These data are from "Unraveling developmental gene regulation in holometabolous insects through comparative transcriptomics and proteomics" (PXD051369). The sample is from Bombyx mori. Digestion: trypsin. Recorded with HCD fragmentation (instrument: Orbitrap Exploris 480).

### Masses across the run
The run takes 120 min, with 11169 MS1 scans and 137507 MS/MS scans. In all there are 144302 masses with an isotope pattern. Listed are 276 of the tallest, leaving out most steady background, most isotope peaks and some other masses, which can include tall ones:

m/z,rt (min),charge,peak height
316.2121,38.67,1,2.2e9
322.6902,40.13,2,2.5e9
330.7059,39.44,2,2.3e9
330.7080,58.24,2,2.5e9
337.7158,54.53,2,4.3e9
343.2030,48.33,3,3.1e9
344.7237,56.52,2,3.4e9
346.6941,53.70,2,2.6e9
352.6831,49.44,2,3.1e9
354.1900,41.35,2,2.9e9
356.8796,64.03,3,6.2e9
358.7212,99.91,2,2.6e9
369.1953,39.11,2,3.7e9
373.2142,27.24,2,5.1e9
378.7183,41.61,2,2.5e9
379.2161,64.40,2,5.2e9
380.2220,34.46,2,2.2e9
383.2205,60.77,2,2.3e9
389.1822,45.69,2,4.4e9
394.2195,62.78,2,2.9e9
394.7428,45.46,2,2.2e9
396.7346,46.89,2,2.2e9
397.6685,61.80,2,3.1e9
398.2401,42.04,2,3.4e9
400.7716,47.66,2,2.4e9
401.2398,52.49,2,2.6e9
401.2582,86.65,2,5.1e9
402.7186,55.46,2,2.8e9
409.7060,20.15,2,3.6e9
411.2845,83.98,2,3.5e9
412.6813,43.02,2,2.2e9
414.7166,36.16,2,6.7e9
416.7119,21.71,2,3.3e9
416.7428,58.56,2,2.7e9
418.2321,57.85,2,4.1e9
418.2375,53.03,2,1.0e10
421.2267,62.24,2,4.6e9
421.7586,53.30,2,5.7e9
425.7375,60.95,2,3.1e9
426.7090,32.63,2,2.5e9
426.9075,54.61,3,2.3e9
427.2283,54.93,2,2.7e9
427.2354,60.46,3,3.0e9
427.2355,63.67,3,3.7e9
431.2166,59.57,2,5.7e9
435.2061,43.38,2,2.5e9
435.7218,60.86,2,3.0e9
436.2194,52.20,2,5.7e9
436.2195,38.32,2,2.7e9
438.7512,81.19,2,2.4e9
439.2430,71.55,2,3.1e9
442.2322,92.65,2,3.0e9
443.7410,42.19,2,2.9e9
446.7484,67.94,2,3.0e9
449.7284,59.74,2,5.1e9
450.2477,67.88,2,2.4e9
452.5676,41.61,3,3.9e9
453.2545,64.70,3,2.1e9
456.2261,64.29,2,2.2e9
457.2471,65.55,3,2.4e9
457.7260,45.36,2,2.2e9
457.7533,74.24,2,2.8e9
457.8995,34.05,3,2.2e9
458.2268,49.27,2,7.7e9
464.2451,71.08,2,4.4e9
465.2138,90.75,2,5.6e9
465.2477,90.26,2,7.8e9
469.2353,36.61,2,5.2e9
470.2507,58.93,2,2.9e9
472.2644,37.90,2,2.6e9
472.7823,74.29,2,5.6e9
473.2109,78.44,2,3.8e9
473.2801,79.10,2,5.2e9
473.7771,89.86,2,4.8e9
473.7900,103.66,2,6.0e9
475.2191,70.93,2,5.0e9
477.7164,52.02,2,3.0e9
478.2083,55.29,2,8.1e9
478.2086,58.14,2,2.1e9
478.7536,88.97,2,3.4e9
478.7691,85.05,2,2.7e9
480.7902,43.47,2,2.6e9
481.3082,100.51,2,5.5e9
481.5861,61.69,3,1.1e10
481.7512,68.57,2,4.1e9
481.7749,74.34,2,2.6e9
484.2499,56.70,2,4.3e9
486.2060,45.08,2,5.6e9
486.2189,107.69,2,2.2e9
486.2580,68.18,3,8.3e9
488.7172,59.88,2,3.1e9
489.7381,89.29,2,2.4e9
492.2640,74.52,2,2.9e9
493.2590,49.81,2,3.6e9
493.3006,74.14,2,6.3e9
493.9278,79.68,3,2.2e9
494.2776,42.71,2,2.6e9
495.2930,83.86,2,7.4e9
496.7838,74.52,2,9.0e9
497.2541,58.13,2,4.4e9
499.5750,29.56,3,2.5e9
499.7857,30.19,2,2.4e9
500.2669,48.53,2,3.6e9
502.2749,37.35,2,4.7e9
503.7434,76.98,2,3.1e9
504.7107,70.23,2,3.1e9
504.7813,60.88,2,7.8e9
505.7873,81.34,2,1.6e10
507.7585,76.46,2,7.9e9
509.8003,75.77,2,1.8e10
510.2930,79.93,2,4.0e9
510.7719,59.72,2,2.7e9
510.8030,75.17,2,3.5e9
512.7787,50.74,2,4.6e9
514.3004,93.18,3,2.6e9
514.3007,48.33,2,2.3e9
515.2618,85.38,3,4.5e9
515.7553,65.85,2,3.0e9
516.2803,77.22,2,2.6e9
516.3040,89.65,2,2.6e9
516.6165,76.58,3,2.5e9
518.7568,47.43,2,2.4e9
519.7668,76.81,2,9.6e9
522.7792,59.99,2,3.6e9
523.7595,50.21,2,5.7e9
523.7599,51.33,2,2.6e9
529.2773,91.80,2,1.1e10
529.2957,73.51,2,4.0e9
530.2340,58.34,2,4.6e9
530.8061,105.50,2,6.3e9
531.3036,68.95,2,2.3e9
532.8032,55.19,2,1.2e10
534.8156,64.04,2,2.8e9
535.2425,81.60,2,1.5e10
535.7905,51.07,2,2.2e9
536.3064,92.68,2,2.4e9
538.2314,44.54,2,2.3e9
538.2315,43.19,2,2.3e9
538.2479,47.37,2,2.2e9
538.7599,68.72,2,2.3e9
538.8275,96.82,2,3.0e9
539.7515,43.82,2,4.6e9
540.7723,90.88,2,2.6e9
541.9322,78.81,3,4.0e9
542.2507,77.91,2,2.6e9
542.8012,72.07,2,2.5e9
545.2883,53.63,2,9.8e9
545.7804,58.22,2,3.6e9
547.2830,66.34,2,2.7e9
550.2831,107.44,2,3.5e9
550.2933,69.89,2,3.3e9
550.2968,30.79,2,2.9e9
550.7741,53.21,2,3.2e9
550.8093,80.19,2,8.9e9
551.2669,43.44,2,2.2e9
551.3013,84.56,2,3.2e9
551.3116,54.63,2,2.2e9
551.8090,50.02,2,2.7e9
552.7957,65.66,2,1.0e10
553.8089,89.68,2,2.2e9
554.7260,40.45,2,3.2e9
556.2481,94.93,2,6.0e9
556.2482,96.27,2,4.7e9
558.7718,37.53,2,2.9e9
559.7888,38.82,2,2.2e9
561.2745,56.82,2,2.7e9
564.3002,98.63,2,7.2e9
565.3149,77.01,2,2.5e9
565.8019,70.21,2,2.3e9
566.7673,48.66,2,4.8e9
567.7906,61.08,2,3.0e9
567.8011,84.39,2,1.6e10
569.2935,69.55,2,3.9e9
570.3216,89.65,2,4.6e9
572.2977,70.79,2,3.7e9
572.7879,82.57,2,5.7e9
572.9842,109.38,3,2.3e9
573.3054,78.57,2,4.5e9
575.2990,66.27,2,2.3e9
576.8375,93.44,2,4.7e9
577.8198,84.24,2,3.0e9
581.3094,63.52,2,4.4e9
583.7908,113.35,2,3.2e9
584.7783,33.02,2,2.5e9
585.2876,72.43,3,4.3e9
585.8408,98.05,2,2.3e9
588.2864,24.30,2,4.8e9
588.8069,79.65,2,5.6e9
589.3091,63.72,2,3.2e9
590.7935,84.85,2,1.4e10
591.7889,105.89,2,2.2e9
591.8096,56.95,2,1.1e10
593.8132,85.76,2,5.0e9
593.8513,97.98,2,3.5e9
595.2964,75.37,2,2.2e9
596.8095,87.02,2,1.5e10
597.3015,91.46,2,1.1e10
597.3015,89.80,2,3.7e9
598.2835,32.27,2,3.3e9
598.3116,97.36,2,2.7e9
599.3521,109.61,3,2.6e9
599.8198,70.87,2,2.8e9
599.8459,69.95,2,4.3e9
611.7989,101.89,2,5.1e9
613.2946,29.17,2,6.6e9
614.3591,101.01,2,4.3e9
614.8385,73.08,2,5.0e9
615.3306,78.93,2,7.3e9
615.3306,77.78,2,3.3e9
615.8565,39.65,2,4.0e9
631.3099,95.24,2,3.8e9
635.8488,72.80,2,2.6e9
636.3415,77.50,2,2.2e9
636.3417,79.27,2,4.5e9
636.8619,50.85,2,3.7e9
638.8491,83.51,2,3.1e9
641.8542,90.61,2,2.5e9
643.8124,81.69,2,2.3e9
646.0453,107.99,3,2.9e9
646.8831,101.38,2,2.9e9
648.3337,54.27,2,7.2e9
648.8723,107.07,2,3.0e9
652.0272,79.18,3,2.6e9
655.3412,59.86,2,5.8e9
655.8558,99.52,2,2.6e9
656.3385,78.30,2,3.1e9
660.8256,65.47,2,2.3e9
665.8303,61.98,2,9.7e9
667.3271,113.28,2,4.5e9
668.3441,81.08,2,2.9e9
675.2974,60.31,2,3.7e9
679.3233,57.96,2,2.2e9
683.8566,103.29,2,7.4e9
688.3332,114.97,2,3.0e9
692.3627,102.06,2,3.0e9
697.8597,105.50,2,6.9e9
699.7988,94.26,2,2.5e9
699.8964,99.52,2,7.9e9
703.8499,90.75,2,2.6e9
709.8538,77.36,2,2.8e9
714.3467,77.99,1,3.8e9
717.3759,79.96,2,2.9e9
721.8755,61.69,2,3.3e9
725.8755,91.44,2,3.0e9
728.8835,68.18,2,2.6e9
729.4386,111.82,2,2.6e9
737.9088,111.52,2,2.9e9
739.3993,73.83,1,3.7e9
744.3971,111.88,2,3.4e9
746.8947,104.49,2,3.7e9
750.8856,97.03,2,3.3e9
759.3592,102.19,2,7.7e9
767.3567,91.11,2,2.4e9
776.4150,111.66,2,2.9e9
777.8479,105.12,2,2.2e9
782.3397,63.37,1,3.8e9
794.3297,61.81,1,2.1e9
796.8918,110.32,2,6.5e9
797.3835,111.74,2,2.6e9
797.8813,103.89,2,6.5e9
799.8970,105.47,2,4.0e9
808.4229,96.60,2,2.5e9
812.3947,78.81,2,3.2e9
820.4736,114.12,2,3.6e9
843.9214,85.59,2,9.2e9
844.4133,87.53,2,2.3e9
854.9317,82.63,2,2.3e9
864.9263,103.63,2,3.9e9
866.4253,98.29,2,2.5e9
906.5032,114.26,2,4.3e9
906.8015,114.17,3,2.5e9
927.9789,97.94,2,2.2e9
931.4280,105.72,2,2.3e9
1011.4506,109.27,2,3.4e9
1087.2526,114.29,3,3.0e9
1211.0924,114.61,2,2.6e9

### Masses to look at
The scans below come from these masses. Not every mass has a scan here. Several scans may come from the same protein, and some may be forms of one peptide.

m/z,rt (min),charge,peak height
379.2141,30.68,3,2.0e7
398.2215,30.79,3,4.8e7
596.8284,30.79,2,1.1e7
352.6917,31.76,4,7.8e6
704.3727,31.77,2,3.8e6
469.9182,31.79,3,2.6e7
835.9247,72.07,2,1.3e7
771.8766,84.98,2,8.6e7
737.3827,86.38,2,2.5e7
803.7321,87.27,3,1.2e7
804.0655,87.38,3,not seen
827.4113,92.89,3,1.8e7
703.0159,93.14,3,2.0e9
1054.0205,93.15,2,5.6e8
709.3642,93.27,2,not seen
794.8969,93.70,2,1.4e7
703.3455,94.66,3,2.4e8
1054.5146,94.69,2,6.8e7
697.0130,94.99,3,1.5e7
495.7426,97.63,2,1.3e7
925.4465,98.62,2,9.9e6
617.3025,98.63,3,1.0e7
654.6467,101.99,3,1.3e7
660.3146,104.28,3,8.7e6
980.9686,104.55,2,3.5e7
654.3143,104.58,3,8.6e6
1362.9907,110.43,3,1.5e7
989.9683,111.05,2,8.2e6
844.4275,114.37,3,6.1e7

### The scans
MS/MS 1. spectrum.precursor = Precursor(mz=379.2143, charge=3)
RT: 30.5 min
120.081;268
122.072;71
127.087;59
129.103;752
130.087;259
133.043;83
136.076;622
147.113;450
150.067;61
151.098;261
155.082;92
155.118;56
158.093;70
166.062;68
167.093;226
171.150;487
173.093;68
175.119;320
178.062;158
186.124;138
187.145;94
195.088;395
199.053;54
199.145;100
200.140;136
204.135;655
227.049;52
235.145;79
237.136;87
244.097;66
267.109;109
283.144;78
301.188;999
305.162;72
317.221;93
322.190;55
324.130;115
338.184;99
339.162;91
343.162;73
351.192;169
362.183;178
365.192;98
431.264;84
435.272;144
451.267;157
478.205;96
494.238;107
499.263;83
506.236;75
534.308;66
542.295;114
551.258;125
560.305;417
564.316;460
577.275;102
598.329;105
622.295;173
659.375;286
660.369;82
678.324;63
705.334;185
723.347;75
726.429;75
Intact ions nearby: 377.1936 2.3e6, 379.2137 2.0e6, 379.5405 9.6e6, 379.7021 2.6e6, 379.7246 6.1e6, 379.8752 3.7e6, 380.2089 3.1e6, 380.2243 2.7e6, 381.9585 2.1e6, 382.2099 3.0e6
Candidates, best first:
* VYFKVHNTK 0.70
Peak annotations: 129.10 is y1-H2O | 136.08 is immonium Y | 147.11 is y1 | 120.08 is immonium F | 130.09 is y1-NH3 | 598.33 is y5 | 499.26 is y4 | 235.15 is a2 | 726.43 is y6 | 173.09 is y3-NH3++

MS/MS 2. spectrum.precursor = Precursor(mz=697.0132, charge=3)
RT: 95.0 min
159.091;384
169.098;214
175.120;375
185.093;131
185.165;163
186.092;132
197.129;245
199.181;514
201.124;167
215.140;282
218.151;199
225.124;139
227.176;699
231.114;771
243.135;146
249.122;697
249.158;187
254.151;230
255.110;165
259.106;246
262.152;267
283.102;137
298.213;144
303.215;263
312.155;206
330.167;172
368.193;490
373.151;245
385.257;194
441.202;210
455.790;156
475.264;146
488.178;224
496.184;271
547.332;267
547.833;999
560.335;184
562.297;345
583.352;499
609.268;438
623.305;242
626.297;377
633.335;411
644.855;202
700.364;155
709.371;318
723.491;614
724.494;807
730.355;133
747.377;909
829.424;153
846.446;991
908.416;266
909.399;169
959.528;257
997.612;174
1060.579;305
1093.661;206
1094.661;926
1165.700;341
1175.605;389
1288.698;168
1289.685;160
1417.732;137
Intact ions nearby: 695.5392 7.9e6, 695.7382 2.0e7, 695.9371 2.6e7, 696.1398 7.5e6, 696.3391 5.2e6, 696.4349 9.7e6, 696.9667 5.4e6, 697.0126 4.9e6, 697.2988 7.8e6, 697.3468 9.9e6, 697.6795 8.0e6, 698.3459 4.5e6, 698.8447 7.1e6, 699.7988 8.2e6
Candidates, best first:
* EFND[Dehydrated]ALELDTIVNASGDRK 0.60
* E[Dehydrated]FNDALELDTIVNASGDRK 0.15
* EFNDALE[Dehydrated]LDTIVNASGDRK 0.10
The fragments leave the site open.
Peak annotations under the best match: 846.45 is y8 | 747.38 is y7 | 249.12 is a2 | 633.34 is y6 | 1175.61 is y11 | 562.30 is y5 | 709.37 is y13++ | 1060.58 is y10 | 303.22 is y2 | 959.53 is y9 | 259.11 is b2-H2O | 373.15 is b3-H2O | 488.18 is b4 | 312.16 is LDT-H2O internal | 644.86 is y12++ | 330.17 is LDT internal | 1288.70 is y12 | 700.36 is y13-H2O++ | 829.42 is y8-NH3 | 475.26 is y4 | 1417.73 is y13 | 730.36 is y7-NH3

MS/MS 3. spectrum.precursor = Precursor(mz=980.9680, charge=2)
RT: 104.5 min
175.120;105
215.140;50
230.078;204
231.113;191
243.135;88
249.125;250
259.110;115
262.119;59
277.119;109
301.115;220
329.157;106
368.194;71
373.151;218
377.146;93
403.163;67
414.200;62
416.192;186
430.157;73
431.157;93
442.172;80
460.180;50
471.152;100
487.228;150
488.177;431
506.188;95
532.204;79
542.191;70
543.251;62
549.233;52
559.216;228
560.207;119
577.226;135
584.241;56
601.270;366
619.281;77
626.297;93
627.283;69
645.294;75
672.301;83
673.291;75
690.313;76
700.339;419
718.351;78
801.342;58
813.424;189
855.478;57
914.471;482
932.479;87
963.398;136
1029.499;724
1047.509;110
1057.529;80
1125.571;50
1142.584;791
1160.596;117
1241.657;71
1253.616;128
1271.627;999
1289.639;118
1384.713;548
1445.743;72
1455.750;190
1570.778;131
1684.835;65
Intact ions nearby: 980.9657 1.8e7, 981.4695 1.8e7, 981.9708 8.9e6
Candidates, best first: no reliable match

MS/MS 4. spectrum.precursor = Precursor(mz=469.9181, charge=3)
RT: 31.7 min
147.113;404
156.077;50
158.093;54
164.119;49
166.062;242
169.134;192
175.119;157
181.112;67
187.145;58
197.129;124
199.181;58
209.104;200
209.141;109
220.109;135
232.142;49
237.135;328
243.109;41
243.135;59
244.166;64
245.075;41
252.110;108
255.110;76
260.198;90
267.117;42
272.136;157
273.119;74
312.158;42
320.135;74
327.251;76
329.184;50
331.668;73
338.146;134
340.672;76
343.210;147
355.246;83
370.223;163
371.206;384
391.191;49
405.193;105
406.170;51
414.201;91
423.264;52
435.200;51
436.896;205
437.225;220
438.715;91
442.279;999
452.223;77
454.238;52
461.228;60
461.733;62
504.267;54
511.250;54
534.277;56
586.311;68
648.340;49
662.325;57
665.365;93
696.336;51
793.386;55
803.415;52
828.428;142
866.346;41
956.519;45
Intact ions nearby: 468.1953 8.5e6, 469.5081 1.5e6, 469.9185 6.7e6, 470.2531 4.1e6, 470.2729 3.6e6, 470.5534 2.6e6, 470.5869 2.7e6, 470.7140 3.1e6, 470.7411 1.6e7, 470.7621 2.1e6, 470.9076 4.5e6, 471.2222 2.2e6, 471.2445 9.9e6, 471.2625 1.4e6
Candidates, best first:
* VHNTKYNQYLK 0.99
Peak annotations: 147.11 is y1 | 237.14 is b2 | 436.90 is y10+++ | 828.43 is y6 | 209.14 is a2 | 665.37 is y5 | 260.20 is y2 | 452.22 is b4 | 586.31 is y9++ | 423.26 is y3 | 435.20 is b4-NH3 | 406.17 is YNQ internal | 648.34 is y5-NH3 | 956.52 is y7

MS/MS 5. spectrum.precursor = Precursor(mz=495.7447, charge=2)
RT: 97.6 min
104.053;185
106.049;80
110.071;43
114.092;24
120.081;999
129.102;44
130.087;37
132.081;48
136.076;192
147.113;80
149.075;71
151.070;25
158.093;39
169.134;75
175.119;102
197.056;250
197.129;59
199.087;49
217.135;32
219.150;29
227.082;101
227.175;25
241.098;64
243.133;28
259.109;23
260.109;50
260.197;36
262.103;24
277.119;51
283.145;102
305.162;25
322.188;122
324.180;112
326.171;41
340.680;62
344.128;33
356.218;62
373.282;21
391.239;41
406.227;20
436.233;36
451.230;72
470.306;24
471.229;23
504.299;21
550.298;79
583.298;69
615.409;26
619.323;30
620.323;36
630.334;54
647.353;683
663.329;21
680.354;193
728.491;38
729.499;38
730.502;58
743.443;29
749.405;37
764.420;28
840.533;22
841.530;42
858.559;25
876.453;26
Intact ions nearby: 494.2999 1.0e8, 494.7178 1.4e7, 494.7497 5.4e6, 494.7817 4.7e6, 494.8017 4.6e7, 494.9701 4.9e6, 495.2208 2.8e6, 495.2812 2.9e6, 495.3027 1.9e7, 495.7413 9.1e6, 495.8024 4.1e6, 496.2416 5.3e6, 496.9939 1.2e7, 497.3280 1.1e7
Candidates, best first:
* YFPFNFR 0.90
Peak annotations: 120.08 is immonium F | 680.35 is y5 | 136.08 is immonium Y | 322.19 is y2 | 175.12 is y1 | 283.15 is a2 | 583.30 is y4 | 340.68 is y5++ | 158.09 is y1-NH3 | 436.23 is y3 | 305.16 is y2-NH3 | 663.33 is y5-NH3

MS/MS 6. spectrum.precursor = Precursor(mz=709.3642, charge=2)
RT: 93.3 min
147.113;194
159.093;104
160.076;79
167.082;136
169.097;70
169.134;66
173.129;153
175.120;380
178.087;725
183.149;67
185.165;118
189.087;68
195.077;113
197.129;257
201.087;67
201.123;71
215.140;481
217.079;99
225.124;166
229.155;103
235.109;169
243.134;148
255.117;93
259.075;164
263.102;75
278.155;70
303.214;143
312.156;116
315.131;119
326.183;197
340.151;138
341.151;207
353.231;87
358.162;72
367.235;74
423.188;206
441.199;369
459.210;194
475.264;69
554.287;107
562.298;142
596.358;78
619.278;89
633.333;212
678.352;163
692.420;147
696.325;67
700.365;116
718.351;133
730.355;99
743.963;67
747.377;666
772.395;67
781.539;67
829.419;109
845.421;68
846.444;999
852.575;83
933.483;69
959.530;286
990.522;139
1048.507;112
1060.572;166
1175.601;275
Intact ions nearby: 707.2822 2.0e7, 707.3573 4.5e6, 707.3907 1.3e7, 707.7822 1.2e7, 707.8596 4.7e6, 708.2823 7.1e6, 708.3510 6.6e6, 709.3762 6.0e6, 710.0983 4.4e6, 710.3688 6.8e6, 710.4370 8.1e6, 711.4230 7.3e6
Candidates, best first:
* ELDTIVNASGDRK 0.90
Peak annotations: 846.44 is y8 | 747.38 is y7 | 215.14 is a2 | 441.20 is b4-H2O | 959.53 is y9 | 1175.60 is y11 | 633.33 is y6 | 147.11 is y1 | 459.21 is b4 | 1060.57 is y10 | 225.12 is b2-H2O | 243.13 is b2 | 303.21 is y2 | 562.30 is y5 | 340.15 is b3-H2O | 700.37 is precursor-H2O++ | 829.42 is y8-NH3 | 554.29 is b5-H2O | 730.36 is y7-NH3 | 358.16 is b3 | 475.26 is y4

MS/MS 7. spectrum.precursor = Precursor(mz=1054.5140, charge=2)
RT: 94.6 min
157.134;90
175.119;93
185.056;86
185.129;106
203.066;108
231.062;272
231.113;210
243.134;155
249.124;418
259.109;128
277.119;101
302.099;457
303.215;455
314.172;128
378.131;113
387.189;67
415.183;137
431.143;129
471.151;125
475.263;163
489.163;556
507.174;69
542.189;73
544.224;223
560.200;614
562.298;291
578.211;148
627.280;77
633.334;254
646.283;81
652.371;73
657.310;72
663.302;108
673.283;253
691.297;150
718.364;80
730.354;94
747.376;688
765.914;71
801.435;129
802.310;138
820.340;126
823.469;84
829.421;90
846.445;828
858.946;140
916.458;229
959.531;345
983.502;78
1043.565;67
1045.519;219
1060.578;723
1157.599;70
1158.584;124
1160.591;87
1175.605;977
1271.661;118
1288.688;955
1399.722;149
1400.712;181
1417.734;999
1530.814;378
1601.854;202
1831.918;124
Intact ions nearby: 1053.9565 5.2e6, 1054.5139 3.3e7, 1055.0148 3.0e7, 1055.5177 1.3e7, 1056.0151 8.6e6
Compared with scan 6, the neutral mass is about 690.30 Da heavier. The peaks in common include that scan's y4, y5, y6, y7, y8, y9, y10 and y11.
Candidates, best first:
* EFN[Deamidated]DALELDTIVNASGDRK 0.99
Peak annotations: 1417.73 is y13 | 1175.61 is y11 | 1288.69 is y12 | 846.45 is y8 | 1060.58 is y10 | 747.38 is y7 | 560.20 is b5-H2O | 489.16 is b4-H2O | 302.10 is N[Deamidated]DA internal | 303.22 is y2 | 249.12 is a2 | 1530.81 is y14 | 959.53 is y9 | 562.30 is y5 | 231.06 is N[Deamidated]D internal | 633.33 is y6 | 673.28 is b6-H2O | 916.46 is y17++ | 1601.85 is y15 | 1400.71 is y13-NH3 | 475.26 is y4 | 243.13 is LE internal | 691.30 is b6 | 1399.72 is y13-H2O | 578.21 is b5 | 858.95 is y16++ | 415.18 is N[Deamidated]DAL internal | 801.44 is y15++ | 314.17 is ALE internal | 259.11 is b2-H2O | 820.34 is b7 | 1831.92 is y17 | 1158.58 is y11-NH3 | 1271.66 is y12-NH3 | 378.13 is FN[Deamidated]D internal | 203.07 is N[Deamidated]D-CO internal | 663.30 is a6 | 185.13 is AL internal | 277.12 is b2 | 730.35 is y7-NH3 | 157.13 is AL-CO internal | 829.42 is y8-NH3 | 765.91 is y14++ | 1157.60 is y11-H2O | 507.17 is b4

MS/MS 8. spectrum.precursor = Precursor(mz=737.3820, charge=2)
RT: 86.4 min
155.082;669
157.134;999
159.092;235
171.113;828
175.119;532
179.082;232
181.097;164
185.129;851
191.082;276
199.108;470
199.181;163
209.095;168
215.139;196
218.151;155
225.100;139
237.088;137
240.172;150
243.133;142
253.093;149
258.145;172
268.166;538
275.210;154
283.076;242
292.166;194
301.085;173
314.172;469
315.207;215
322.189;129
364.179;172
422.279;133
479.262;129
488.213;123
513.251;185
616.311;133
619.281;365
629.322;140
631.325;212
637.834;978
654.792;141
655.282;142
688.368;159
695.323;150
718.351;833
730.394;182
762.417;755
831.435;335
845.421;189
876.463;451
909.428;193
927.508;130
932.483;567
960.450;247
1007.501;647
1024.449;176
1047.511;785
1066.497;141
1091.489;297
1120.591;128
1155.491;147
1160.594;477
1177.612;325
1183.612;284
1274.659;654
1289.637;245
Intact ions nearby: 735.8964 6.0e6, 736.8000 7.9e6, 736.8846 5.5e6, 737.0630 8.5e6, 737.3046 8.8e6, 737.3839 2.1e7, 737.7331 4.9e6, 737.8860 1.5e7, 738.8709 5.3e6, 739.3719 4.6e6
Candidates, best first:
* ALELDTIVNASGDR 0.99
Peak annotations: 157.13 is a2 | 185.13 is b2 | 718.35 is y7 | 1047.51 is y10 | 932.48 is y9 | 175.12 is y1 | 1160.59 is y11 | 314.17 is b3 | 619.28 is y6 | 831.44 is y8 | 1289.64 is y12 | 488.21 is y5-NH3

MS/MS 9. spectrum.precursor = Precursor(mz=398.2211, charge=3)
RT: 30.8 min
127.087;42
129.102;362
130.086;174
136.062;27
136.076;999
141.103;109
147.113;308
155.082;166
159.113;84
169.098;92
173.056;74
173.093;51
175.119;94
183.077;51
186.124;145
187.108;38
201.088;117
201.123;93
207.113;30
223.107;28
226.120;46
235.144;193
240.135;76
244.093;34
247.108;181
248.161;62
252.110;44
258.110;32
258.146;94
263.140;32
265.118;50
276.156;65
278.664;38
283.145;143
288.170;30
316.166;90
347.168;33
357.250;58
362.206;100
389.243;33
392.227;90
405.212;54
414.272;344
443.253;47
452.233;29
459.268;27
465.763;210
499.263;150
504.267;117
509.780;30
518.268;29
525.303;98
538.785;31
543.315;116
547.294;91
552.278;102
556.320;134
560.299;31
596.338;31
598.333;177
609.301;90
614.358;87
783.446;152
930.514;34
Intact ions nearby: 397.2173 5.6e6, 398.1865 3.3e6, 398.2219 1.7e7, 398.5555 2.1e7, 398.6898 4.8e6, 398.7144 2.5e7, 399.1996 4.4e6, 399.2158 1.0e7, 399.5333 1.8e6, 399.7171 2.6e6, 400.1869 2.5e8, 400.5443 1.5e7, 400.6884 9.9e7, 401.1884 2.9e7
Candidates, best first:
* VYFK[Carbamidomethyl]VHNTK 0.90
Peak annotations: 136.08 is immonium Y | 129.10 is y1-H2O | 147.11 is y1 | 465.76 is y7++ | 235.14 is a2 | 598.33 is y5 | 130.09 is y1-NH3 | 783.45 is y6 | 499.26 is y4 | 362.21 is y3 | 547.29 is y8++ | 392.23 is y6++ | 248.16 is y2 | 173.09 is y3-NH3++ | 252.11 is HN internal | 930.51 is y7 | 263.14 is b2 | 538.79 is y8-NH3++

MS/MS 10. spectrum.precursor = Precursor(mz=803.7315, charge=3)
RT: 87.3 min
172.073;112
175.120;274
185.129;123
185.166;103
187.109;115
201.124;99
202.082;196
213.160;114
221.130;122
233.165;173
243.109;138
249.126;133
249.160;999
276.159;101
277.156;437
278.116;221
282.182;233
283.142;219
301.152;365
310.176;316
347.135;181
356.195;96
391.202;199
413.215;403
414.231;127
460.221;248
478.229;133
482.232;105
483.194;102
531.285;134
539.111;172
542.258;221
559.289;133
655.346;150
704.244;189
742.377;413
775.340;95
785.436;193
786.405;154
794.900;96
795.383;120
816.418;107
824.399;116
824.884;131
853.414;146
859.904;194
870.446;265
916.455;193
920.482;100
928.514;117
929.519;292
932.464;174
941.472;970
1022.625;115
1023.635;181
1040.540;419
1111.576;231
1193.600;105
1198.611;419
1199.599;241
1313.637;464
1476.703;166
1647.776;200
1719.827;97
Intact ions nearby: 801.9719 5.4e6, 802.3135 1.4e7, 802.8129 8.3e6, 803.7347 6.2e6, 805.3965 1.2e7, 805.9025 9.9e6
Candidates, best first:
* LYNSVLAGNYDSAVAQSLEHEK via the M+1 peak 0.99
Peak annotations: 249.16 is a2 | 941.47 is y8 | 1313.64 is y12 | 277.16 is b2 | 1198.61 is y11 | 1040.54 is y9 | 742.38 is y6 | 413.22 is y3 | 301.15 is NSV internal | 870.45 is y7 | 460.22 is b4-H2O | 1111.58 is y10 | 278.12 is YN internal | 542.26 is y4 | 283.14 is NSV-H2O internal | 1647.78 is y15 | 391.20 is b3 | 202.08 is NS internal | 859.90 is y16++ | 916.46 is y17++ | 1476.70 is y13 | 655.35 is y5 | 853.41 is y7-NH3 | 243.11 is AGN internal | 559.29 is b5-H2O | 478.23 is b4 | 185.13 is LA internal | 824.40 is y15++ | 187.11 is SV internal | 213.16 is VL internal | 172.07 is GN internal | 185.17 is VL-CO internal | 276.16 is y2 | 201.12 is SL internal | 356.20 is LAGN internal

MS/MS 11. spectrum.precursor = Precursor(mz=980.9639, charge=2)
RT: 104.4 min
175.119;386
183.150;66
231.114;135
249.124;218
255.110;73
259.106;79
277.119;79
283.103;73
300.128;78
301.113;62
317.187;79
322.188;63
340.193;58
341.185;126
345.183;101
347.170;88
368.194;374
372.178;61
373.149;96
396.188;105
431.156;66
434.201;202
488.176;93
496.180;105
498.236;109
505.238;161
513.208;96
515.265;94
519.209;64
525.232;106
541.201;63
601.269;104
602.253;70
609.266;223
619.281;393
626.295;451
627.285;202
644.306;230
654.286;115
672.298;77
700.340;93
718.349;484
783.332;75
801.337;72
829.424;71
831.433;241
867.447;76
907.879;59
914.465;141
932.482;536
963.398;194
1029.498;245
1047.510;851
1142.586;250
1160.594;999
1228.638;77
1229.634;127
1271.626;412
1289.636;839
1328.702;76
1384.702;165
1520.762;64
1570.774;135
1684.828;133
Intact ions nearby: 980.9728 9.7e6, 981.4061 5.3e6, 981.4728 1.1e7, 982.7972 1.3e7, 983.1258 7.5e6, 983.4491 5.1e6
Compared with scan 8, this peptide measures about 487.16 Da heavier. Recurring here: that scan's y1, y6, y7, y8, y9, y10, y11 and y12. Moved by the same mass: scan 8's b2 to 672.30 (b6 here), b3 to 801.34 (b7 here).
Candidates, best first:
* EFND[Dehydrated]ALELDTIVNASGDR 0.85
Peak annotations: 1160.59 is y11 | 1047.51 is y10 | 1289.64 is y12 | 932.48 is y9 | 718.35 is y7 | 1271.63 is y12-H2O | 619.28 is y6 | 175.12 is y1 | 1142.59 is y11-H2O | 1029.50 is y10-H2O | 831.43 is y8 | 644.31 is a6 | 249.12 is a2 | 434.20 is y4 | 1384.70 is y13-H2O | 505.24 is y5 | 914.47 is y9-H2O | 1570.77 is y15 | 1684.83 is y16 | 654.29 is b6-H2O | 396.19 is ND[Dehydrated]AL internal | 601.27 is y6-H2O | 373.15 is b3-H2O | 700.34 is y7-H2O | 488.18 is b4 | 347.17 is y3 | 277.12 is b2 | 259.11 is b2-H2O | 672.30 is b6 | 783.33 is b7-H2O | 283.10 is ND[Dehydrated]A internal | 801.34 is b7 | 602.25 is y6-NH3 | 541.20 is b5-H2O

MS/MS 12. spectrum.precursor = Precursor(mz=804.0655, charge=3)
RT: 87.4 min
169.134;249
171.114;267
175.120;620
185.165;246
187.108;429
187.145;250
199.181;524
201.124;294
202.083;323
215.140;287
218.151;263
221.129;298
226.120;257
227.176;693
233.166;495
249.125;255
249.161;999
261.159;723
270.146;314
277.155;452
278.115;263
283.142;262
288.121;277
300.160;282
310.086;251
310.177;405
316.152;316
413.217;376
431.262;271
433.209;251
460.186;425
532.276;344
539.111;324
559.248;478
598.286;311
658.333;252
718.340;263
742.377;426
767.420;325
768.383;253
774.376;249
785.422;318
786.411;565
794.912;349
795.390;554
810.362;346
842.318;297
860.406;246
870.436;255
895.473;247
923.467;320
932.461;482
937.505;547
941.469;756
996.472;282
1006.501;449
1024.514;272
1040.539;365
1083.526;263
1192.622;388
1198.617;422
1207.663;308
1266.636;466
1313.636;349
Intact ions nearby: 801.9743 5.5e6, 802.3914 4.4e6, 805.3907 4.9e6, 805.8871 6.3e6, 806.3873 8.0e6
Candidates, best first:
* LYNSVLAGNYDSAVAQSLEHEK via the M+2 peak 0.85
Peak annotations: 249.16 is a2 | 941.47 is y8 | 277.16 is b2 | 742.38 is y6 | 1198.62 is y11 | 413.22 is y3 | 1040.54 is y9 | 1313.64 is y12 | 923.47 is y8-H2O | 870.44 is y7

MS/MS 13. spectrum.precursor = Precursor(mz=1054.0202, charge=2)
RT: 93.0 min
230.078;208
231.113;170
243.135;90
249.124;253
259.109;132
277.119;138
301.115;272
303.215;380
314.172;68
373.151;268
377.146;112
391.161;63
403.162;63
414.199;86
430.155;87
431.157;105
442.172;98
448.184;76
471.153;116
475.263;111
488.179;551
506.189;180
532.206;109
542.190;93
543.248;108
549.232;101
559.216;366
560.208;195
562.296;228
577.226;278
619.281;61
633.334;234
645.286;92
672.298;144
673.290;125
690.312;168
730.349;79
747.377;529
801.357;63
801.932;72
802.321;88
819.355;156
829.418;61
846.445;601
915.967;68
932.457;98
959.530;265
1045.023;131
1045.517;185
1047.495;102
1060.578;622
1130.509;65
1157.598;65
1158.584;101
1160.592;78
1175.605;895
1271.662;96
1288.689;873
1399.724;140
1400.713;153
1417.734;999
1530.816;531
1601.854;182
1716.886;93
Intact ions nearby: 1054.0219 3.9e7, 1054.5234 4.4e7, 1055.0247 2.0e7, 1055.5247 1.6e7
Compared with scan 7, this peptide measures about 0.99 Da lighter. Shared peaks include that scan's y8, y9, y10, y11, y12, y13, y14 and y15. Shifted by that mass, divided by the ion's charge: scan 7's b4 to 506.19, b5 to 577.23, b6 to 690.31, b7 to 819.36, y17++ to 915.97.
Candidates, best first:
* EFNDALELDTIVNASGDRK 0.99
Peak annotations: 1417.73 is y13 | 1175.61 is y11 | 1288.69 is y12 | 1060.58 is y10 | 846.45 is y8 | 488.18 is b4-H2O | 1530.82 is y14 | 747.38 is y7 | 303.22 is y2 | 559.22 is b5-H2O | 577.23 is b5 | 301.12 is NDA internal | 373.15 is b3-H2O | 959.53 is y9 | 249.12 is a2 | 633.33 is y6 | 562.30 is y5 | 230.08 is ND internal | 1045.52 is precursor-NH3++ | 1601.85 is y15 | 506.19 is b4 | 690.31 is b6 | 819.36 is b7 | 1400.71 is y13-NH3 | 672.30 is b6-H2O | 1399.72 is y13-H2O | 277.12 is b2 | 259.11 is b2-H2O | 1045.02 is precursor-H2O++ | 673.29 is b6-NH3 | 377.15 is FND internal | 475.26 is y4 | 1158.58 is y11-NH3 | 549.23 is a5 | 1271.66 is y12-NH3 | 1716.89 is y16 | 243.14 is LE internal | 802.32 is b7-NH3 | 414.20 is NDAL internal | 730.35 is y7-NH3 | 448.18 is FNDA internal | 915.97 is y17++ | 314.17 is ALE internal | 1130.51 is b10-H2O | 1157.60 is y11-H2O | 391.16 is b3 | 829.42 is y8-NH3

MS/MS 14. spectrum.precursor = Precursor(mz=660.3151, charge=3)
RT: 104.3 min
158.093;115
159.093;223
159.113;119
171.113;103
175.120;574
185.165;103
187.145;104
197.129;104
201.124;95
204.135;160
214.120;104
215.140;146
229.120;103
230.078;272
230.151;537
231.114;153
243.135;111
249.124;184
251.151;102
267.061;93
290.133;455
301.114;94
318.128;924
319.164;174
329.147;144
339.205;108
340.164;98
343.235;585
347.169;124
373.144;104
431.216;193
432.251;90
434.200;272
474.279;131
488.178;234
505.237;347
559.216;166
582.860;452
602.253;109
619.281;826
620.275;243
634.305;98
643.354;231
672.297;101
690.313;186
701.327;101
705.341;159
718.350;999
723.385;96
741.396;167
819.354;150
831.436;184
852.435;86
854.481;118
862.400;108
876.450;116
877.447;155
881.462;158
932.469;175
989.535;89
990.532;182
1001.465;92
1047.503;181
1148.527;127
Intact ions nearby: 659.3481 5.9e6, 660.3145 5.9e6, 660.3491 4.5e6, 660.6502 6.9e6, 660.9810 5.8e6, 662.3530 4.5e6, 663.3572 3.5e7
Relative to scan 11, the neutral mass is about 18.01 Da heavier. Recurring here: scan 11's y1, y3, y4, y5, y6, y7, y8 and y10. Shifted by that mass: that scan's b6 to 690.31, b7 to 819.35.
Candidates, best first:
* EFNDALELDTIVNASGDR 0.99
Peak annotations: 718.35 is y7 | 619.28 is y6 | 175.12 is y1 | 505.24 is y5 | 434.20 is y4 | 488.18 is b4-H2O | 690.31 is b6 | 249.12 is a2 | 831.44 is y8 | 1047.50 is y10 | 559.22 is b5-H2O | 819.35 is b7 | 1148.53 is b10 | 347.17 is y3 | 158.09 is y1-NH3 | 602.25 is y6-NH3 | 701.33 is y7-NH3 | 672.30 is b6-H2O | 301.11 is NDA internal

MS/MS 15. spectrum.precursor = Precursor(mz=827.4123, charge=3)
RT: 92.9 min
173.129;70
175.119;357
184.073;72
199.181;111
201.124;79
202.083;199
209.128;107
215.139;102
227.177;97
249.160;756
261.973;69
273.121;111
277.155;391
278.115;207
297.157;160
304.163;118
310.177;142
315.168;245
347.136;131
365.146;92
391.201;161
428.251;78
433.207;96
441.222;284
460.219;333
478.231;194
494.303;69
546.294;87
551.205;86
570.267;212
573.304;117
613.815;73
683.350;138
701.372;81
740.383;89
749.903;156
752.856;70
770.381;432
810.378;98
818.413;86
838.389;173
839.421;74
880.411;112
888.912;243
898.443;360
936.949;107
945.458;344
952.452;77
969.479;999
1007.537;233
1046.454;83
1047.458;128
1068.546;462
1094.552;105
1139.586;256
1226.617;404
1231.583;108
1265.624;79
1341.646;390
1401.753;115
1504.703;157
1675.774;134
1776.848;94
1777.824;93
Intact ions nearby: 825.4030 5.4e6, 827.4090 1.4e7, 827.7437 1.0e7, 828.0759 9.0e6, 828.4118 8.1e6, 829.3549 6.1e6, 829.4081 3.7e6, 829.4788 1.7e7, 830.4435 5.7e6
Candidates, best first:
* LYNSILTGNYDSAVAQSLEHER 0.90
Peak annotations: 969.48 is y8 | 249.16 is a2 | 1068.55 is y9 | 770.38 is y6 | 1226.62 is y11 | 277.16 is b2 | 1341.65 is b12 | 898.44 is y7 | 175.12 is y1 | 945.46 is y17++ | 460.22 is b4-H2O | 441.22 is y3 | 1139.59 is b10 | 315.17 is NSI internal | 888.91 is y16++ | 570.27 is y4 | 278.12 is YN internal | 202.08 is NS internal | 478.23 is b4 | 838.39 is y15++ | 391.20 is b3 | 297.16 is NSI-H2O internal | 1504.70 is y13 | 683.35 is y5 | 1675.77 is y15 | 347.14 is YNS-H2O internal | 304.16 is y2 | 573.30 is b5-H2O | 199.18 is IL-CO internal | 273.12 is TGN internal | 936.95 is y17-NH3++ | 215.14 is LT internal | 227.18 is IL internal | 365.15 is YNS internal | 201.12 is SI internal | 428.25 is NSIL internal | 952.45 is y8-NH3 | 613.82 is y11++ | 184.07 is NS-H2O internal | 173.13 is SI-CO internal | 752.86 is y13++

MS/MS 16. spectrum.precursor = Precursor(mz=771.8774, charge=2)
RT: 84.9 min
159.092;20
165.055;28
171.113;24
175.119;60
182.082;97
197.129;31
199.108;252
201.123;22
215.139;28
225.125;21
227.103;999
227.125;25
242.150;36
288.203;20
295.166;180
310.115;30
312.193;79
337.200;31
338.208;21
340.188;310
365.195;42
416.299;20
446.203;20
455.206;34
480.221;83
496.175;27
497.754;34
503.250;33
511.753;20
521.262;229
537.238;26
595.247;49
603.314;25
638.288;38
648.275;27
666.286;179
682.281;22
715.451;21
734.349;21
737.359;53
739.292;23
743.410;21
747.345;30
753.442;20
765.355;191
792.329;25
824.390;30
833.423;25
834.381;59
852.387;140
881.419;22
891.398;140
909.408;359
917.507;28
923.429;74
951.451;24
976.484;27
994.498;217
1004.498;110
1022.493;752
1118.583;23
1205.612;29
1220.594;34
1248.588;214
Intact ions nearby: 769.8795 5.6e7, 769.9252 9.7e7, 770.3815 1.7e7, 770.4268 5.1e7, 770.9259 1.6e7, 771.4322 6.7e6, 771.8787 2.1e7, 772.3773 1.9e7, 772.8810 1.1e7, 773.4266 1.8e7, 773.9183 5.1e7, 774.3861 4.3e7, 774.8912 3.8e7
Candidates, best first:
* AVGHDGEVSGLPEIY 0.99
Peak annotations: 227.10 is PE internal | 1022.49 is b11 | 909.41 is b10 | 340.19 is LPE internal | 199.11 is PE-CO internal | 521.26 is y4 | 994.50 is a11 | 1248.59 is b13 | 765.36 is b8 | 295.17 is y2 | 666.29 is b7 | 891.40 is b10-H2O | 852.39 is b9 | 182.08 is y1 | 480.22 is b5 | 834.38 is b9-H2O | 737.36 is a8 | 365.20 is b4 | 638.29 is a7 | 455.21 is b10++ | 1220.59 is a13 | 503.25 is y4-H2O | 337.20 is a4 | 310.12 is GHD internal | 747.35 is b8-H2O | 824.39 is a9 | 648.28 is b7-H2O | 537.24 is b6 | 171.11 is b2 | 881.42 is a10 | 511.75 is b11++ | 446.20 is b10-H2O++

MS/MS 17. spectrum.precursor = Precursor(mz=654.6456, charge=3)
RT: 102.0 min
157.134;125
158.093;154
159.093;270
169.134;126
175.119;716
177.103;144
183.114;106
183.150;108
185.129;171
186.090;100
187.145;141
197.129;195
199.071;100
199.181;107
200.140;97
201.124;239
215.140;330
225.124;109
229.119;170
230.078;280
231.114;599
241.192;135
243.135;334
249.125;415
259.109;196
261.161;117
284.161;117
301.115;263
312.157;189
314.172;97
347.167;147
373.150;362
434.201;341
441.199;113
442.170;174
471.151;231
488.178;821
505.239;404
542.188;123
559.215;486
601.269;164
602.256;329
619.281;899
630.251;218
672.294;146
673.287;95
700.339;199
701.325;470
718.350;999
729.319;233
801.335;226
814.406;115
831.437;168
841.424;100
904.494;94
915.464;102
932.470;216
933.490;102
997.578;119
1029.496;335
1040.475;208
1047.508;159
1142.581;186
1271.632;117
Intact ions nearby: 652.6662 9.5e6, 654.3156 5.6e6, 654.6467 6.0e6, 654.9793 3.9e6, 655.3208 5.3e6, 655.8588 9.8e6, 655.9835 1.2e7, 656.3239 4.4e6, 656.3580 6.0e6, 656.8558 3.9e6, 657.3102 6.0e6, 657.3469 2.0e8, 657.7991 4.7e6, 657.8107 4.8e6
Candidates, best first: none found

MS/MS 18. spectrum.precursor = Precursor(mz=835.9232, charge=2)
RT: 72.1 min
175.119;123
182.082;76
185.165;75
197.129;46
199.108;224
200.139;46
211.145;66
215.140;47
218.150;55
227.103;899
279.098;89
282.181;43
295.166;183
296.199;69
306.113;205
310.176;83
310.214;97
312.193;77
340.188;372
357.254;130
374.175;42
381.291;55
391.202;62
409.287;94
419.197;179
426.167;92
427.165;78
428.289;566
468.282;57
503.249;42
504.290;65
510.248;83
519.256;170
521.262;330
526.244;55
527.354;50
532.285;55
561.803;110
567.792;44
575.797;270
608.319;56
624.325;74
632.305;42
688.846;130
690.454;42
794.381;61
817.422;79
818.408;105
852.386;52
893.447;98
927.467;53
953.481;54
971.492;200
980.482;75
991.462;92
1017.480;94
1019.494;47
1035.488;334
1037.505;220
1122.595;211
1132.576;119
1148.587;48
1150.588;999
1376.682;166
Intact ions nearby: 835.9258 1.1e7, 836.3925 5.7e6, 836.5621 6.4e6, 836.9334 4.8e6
Against scan 16, this peptide measures about 128.09 Da heavier. The peaks in common include that scan's y1, y2 and y4. Moved by the same mass: scan 16's b5 to 608.32 (b6 here), b7 to 794.38 (b8 here), b8 to 893.45 (b9 here), b9 to 980.48 (b10 here), b10 to 1037.51 (b11 here).
Candidates, best first:
* KAVGHDGEVSGLPEIY 0.99
Peak annotations: 1150.59 is b12 | 340.19 is LPE internal | 521.26 is y4 | 575.80 is b12++ | 1037.51 is b11 | 1122.60 is a12 | 295.17 is y2 | 519.26 is b11++ | 1376.68 is b14 | 688.85 is b14++ | 1132.58 is b12-H2O | 893.45 is b9 | 510.25 is b11-H2O++ | 182.08 is y1 | 980.48 is b10 | 624.33 is b13++ | 794.38 is b8 | 608.32 is b6 | 1019.49 is b11-H2O | 200.14 is b2 | 282.18 is b3-NH3 | 503.25 is y4-H2O

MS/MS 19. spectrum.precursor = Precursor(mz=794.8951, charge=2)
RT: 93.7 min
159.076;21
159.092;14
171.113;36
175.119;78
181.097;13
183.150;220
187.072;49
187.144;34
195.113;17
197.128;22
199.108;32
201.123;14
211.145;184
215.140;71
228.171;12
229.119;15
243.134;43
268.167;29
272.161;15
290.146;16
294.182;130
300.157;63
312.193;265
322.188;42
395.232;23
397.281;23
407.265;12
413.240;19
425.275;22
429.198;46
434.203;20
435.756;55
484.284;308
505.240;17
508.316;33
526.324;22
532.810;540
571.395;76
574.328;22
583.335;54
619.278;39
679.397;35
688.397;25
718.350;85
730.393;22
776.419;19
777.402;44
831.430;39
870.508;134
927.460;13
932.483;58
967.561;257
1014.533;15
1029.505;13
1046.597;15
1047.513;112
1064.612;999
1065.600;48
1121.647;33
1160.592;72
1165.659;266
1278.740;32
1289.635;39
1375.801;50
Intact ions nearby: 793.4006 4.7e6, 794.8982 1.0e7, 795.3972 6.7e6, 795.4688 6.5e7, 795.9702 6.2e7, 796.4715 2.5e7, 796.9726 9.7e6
Compared with scan 8, this peptide measures about 115.03 Da heavier. The peaks in common include scan 8's y1, y6, y7, y8, y9, y10, y11 and y12. Moved by the same mass: scan 8's b2 to 300.16 (b3 here), b3 to 429.20 (b4 here).
Candidates, best first:
* DALELDTIVNASGDR 0.99
Peak annotations: 1047.51 is y10 | 718.35 is y7 | 175.12 is y1 | 1160.59 is y11 | 300.16 is b3 | 932.48 is y9 | 187.07 is b2 | 429.20 is b4 | 1289.64 is y12 | 831.43 is y8 | 619.28 is y6 | 159.08 is a2 | 434.20 is y4 | 505.24 is y5 | 290.15 is y2 | 272.16 is a3 | 1029.51 is y10-H2O

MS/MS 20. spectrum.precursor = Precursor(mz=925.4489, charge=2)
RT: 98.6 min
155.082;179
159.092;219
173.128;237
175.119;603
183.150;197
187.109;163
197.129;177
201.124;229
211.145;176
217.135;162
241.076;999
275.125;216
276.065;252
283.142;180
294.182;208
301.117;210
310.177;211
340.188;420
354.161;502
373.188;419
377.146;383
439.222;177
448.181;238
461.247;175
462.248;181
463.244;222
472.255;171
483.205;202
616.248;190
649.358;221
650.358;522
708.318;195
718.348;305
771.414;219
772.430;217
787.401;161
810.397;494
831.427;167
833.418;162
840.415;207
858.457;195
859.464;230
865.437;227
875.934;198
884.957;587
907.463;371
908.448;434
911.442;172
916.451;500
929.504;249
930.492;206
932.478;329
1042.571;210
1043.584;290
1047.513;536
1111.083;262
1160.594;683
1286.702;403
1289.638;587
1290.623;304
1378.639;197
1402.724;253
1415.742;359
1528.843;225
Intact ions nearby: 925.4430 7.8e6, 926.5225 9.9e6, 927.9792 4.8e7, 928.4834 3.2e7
Relative to scan 14, the neutral mass is about 129.04 Da lighter. The peaks in common include scan 14's y1, y7, y8 and y10.
Candidates, best first:
* FNDALELDTIVNASGDR 0.99
Peak annotations: 1160.59 is y11 | 175.12 is y1 | 1289.64 is y12 | 1047.51 is y10 | 916.45 is precursor-H2O++ | 377.15 is b3 | 932.48 is y9 | 718.35 is y7 | 1402.72 is y13 | 448.18 is b4 | 301.12 is NDA internal | 831.43 is y8

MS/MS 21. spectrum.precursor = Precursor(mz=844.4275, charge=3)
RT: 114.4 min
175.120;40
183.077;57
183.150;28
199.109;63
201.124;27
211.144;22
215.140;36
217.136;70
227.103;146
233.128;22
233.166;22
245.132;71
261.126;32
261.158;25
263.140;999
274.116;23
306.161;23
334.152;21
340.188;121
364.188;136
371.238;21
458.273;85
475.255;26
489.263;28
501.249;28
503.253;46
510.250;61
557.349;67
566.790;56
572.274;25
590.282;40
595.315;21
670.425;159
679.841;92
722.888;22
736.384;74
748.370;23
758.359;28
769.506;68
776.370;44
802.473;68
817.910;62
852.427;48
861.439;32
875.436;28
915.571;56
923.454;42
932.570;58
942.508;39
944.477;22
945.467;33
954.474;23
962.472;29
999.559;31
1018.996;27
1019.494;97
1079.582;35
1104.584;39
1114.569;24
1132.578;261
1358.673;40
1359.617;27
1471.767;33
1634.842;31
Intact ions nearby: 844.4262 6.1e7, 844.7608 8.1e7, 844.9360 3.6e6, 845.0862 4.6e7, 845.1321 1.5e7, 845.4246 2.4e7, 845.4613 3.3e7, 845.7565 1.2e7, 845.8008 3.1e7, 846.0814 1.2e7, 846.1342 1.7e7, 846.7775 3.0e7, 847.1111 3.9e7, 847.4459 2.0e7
Candidates, best first:
* KAVGHD[Dehydrated]GEVSGLPEIYSWFITPF 0.60
* KAVGHDGE[Dehydrated]VSGLPEIYSWFITPF 0.25
The fragments leave the site open.
Peak annotations under the best match: 263.14 is y2 | 1132.58 is b12 | 227.10 is PE internal | 364.19 is y3 | 340.19 is LPE internal | 1019.49 is b11 | 679.84 is b14++ | 736.38 is b15++ | 199.11 is TP internal | 817.91 is b16++ | 510.25 is b11++ | 566.79 is b12++ | 852.43 is b17-H2O++ | 503.25 is PEIY internal | 776.37 is b8 | 1358.67 is b14 | 590.28 is PEIYS internal | 1104.58 is a12 | 215.14 is IT internal | 1471.77 is b15 | 945.47 is b18-H2O++ | 861.44 is b17++ | 962.47 is b10 | 183.15 is LP-CO internal | 758.36 is b8-H2O | 501.25 is b11-H2O++ | 875.44 is b9 | 1019.00 is b19-H2O++ | 261.16 is FI internal | 1114.57 is b12-H2O | 954.47 is b18++ | 233.17 is FI-CO internal | 211.14 is LP internal

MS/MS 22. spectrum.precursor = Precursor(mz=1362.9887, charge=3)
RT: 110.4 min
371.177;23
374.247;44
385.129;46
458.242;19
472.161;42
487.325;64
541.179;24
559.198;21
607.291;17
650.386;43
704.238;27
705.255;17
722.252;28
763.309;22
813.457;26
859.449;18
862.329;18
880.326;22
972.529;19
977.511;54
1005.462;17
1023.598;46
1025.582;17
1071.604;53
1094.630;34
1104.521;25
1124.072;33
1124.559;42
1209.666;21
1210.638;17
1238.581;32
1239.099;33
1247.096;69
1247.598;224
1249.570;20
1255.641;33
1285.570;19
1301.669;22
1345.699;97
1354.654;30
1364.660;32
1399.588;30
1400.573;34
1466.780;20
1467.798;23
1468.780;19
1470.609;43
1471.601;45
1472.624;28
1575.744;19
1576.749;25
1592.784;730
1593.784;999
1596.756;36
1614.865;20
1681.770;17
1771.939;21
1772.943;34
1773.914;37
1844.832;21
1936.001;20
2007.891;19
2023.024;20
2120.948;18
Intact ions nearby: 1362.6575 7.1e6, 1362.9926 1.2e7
Candidates, best first:
* DRLVYGGNTADSTSGQWFLQPAKYEN[Deamidated]DVLFFIYNR via the M+1 peak 0.20
* DRLVYGGNTADSTSGQ[Deamidated]WFLQPAKYENDVLFFIYNR via the M+1 peak 0.15
* DRLVYGGN[Deamidated]TADSTSGQWFLQPAKYENDVLFFIYNR via the M+1 peak 0.10
* DRLVYGGNTADSTSGQWFLQ[Deamidated]PAKYENDVLFFIYNR via the M+1 peak 0.10
Peak annotations under the best match: 1593.78 is y12 | 1247.60 is b23++ iso1 | 1247.10 is b23++ | 1071.60 is y8 | 1238.58 is b23-NH3++ | 1576.75 is y12-NH3 | 1301.67 is y10 | 1249.57 is b12 | 1575.74 is y12-H2O | 972.53 is y7 | 859.45 is y6

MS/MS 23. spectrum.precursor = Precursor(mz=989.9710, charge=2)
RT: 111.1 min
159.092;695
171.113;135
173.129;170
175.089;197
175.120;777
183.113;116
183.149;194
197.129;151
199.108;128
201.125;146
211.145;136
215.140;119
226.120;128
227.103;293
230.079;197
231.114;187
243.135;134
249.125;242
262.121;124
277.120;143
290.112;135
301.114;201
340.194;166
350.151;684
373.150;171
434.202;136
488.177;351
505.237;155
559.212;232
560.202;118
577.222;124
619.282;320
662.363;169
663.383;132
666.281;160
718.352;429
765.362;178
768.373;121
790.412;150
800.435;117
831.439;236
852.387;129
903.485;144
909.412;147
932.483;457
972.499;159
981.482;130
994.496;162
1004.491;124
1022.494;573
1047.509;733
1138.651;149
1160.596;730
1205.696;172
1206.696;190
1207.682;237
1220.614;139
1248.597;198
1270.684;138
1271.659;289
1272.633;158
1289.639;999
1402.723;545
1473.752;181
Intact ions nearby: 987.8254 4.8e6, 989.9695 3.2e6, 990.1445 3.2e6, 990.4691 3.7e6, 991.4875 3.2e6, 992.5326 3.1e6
Same neutral mass as scan 14, in a different charge state, but 7 min later. The peaks in common include scan 14's y1, y4, y5, y6, y7, y8 and y10.
Candidates, best first:
* EFNDALELDTIVNASGDR 0.99
Peak annotations: 1289.64 is y12 | 175.12 is y1 | 1047.51 is y10 | 1160.60 is y11 | 1402.72 is y13 | 932.48 is y9 | 718.35 is y7 | 488.18 is b4-H2O | 619.28 is y6 | 249.13 is a2 | 831.44 is y8 | 559.21 is b5-H2O | 301.11 is NDA internal | 230.08 is ND internal | 1473.75 is y14 | 373.15 is b3-H2O | 505.24 is y5 | 197.13 is TI-H2O internal | 277.12 is b2 | 434.20 is y4 | 243.14 is LE internal | 262.12 is FN internal | 577.22 is b5 | 215.14 is TI internal | 560.20 is b5-NH3

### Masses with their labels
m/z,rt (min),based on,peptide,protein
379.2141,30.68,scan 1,VYFKVHNTK (uncertain),"a variant or close relative of Low molecular mass lipoprotein PBMHP-12 (P09335), if the peptide is right"
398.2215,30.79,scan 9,VYFK[Carbamidomethyl]VHNTK,a variant or close relative of Low molecular mass lipoprotein PBMHP-12 (P09335)
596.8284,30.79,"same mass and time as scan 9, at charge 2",VYFK[Carbamidomethyl]VHNTK,a variant or close relative of Low molecular mass lipoprotein PBMHP-12 (P09335)
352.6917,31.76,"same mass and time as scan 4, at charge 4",VHNTKYNQYLK,a variant or close relative of Low molecular mass lipoprotein PBMHP-12 (P09335)
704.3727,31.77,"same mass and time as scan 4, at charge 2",VHNTKYNQYLK,a variant or close relative of Low molecular mass lipoprotein PBMHP-12 (P09335)
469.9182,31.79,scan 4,VHNTKYNQYLK,a variant or close relative of Low molecular mass lipoprotein PBMHP-12 (P09335)
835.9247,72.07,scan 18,KAVGHDGEVSGLPEIY,a variant or close relative of Low molecular mass lipoprotein PBMHP-12 (P09335)
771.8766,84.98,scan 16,AVGHDGEVSGLPEIY,a variant or close relative of Low molecular mass lipoprotein PBMHP-12 (P09335)
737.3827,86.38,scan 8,ALELDTIVNASGDR,a variant or close relative of Low molecular mass lipoprotein PBMHP-12 (P09335)
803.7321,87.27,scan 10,LYNSVLAGNYDSAVAQSLEHEK via the M+1 peak,a variant or close relative of Low molecular mass lipoprotein PBMHP-12 (P09335)
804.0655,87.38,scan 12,LYNSVLAGNYDSAVAQSLEHEK via the M+2 peak,a variant or close relative of Low molecular mass lipoprotein PBMHP-12 (P09335)
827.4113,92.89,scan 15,LYNSILTGNYDSAVAQSLEHER,a variant or close relative of Low molecular mass lipoprotein PBMHP-12 (P09335)
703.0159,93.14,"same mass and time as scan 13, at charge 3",EFNDALELDTIVNASGDRK,a variant or close relative of Low molecular mass lipoprotein PBMHP-12 (P09335)
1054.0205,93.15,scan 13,EFNDALELDTIVNASGDRK,a variant or close relative of Low molecular mass lipoprotein PBMHP-12 (P09335)
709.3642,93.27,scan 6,ELDTIVNASGDRK,a variant or close relative of Low molecular mass lipoprotein PBMHP-12 (P09335)
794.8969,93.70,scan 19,DALELDTIVNASGDR,a variant or close relative of Low molecular mass lipoprotein PBMHP-12 (P09335)
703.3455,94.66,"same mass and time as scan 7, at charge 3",EFN[Deamidated]DALELDTIVNASGDRK,a variant or close relative of Low molecular mass lipoprotein PBMHP-12 (P09335)
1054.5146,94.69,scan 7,EFN[Deamidated]DALELDTIVNASGDRK,a variant or close relative of Low molecular mass lipoprotein PBMHP-12 (P09335)
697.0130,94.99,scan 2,EFND[Dehydrated]ALELDTIVNASGDRK (site uncertain),a variant or close relative of Low molecular mass lipoprotein PBMHP-12 (P09335)
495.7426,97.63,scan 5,YFPFNFR,a variant or close relative of Low molecular mass lipoprotein PBMHP-12 (P09335)
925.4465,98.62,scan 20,FNDALELDTIVNASGDR,a variant or close relative of Low molecular mass lipoprotein PBMHP-12 (P09335)
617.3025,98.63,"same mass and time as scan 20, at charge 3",FNDALELDTIVNASGDR,a variant or close relative of Low molecular mass lipoprotein PBMHP-12 (P09335)
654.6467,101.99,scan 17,not assigned,-
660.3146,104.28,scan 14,EFNDALELDTIVNASGDR,a variant or close relative of Low molecular mass lipoprotein PBMHP-12 (P09335)
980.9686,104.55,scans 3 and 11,EFND[Dehydrated]ALELDTIVNASGDR,a variant or close relative of Low molecular mass lipoprotein PBMHP-12 (P09335)
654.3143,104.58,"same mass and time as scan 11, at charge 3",EFND[Dehydrated]ALELDTIVNASGDR,a variant or close relative of Low molecular mass lipoprotein PBMHP-12 (P09335)
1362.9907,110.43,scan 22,DRLVYGGNTADSTSGQWFLQPAKYEN[Deamidated]DVLFFIYNR via the M+1 peak (only a guess),"a variant or close relative of Low molecular mass lipoprotein PBMHP-12 (P09335), if the peptide is right"
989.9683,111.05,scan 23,EFNDALELDTIVNASGDR,a variant or close relative of Low molecular mass lipoprotein PBMHP-12 (P09335)
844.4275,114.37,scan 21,KAVGHD[Dehydrated]GEVSGLPEIYSWFITPF (site uncertain),a variant or close relative of Low molecular mass lipoprotein PBMHP-12 (P09335)

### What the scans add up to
- Scans 2, 4, 5, 6, 7, 8, 9, 10, 11, 12, 13, 14, 15, 16, 18, 19, 20, 21 and 23: 14 peptides of Low molecular mass lipoprotein PBMHP-12 (P09335) or of its close relatives. Scans 1 and 22 may belong here too.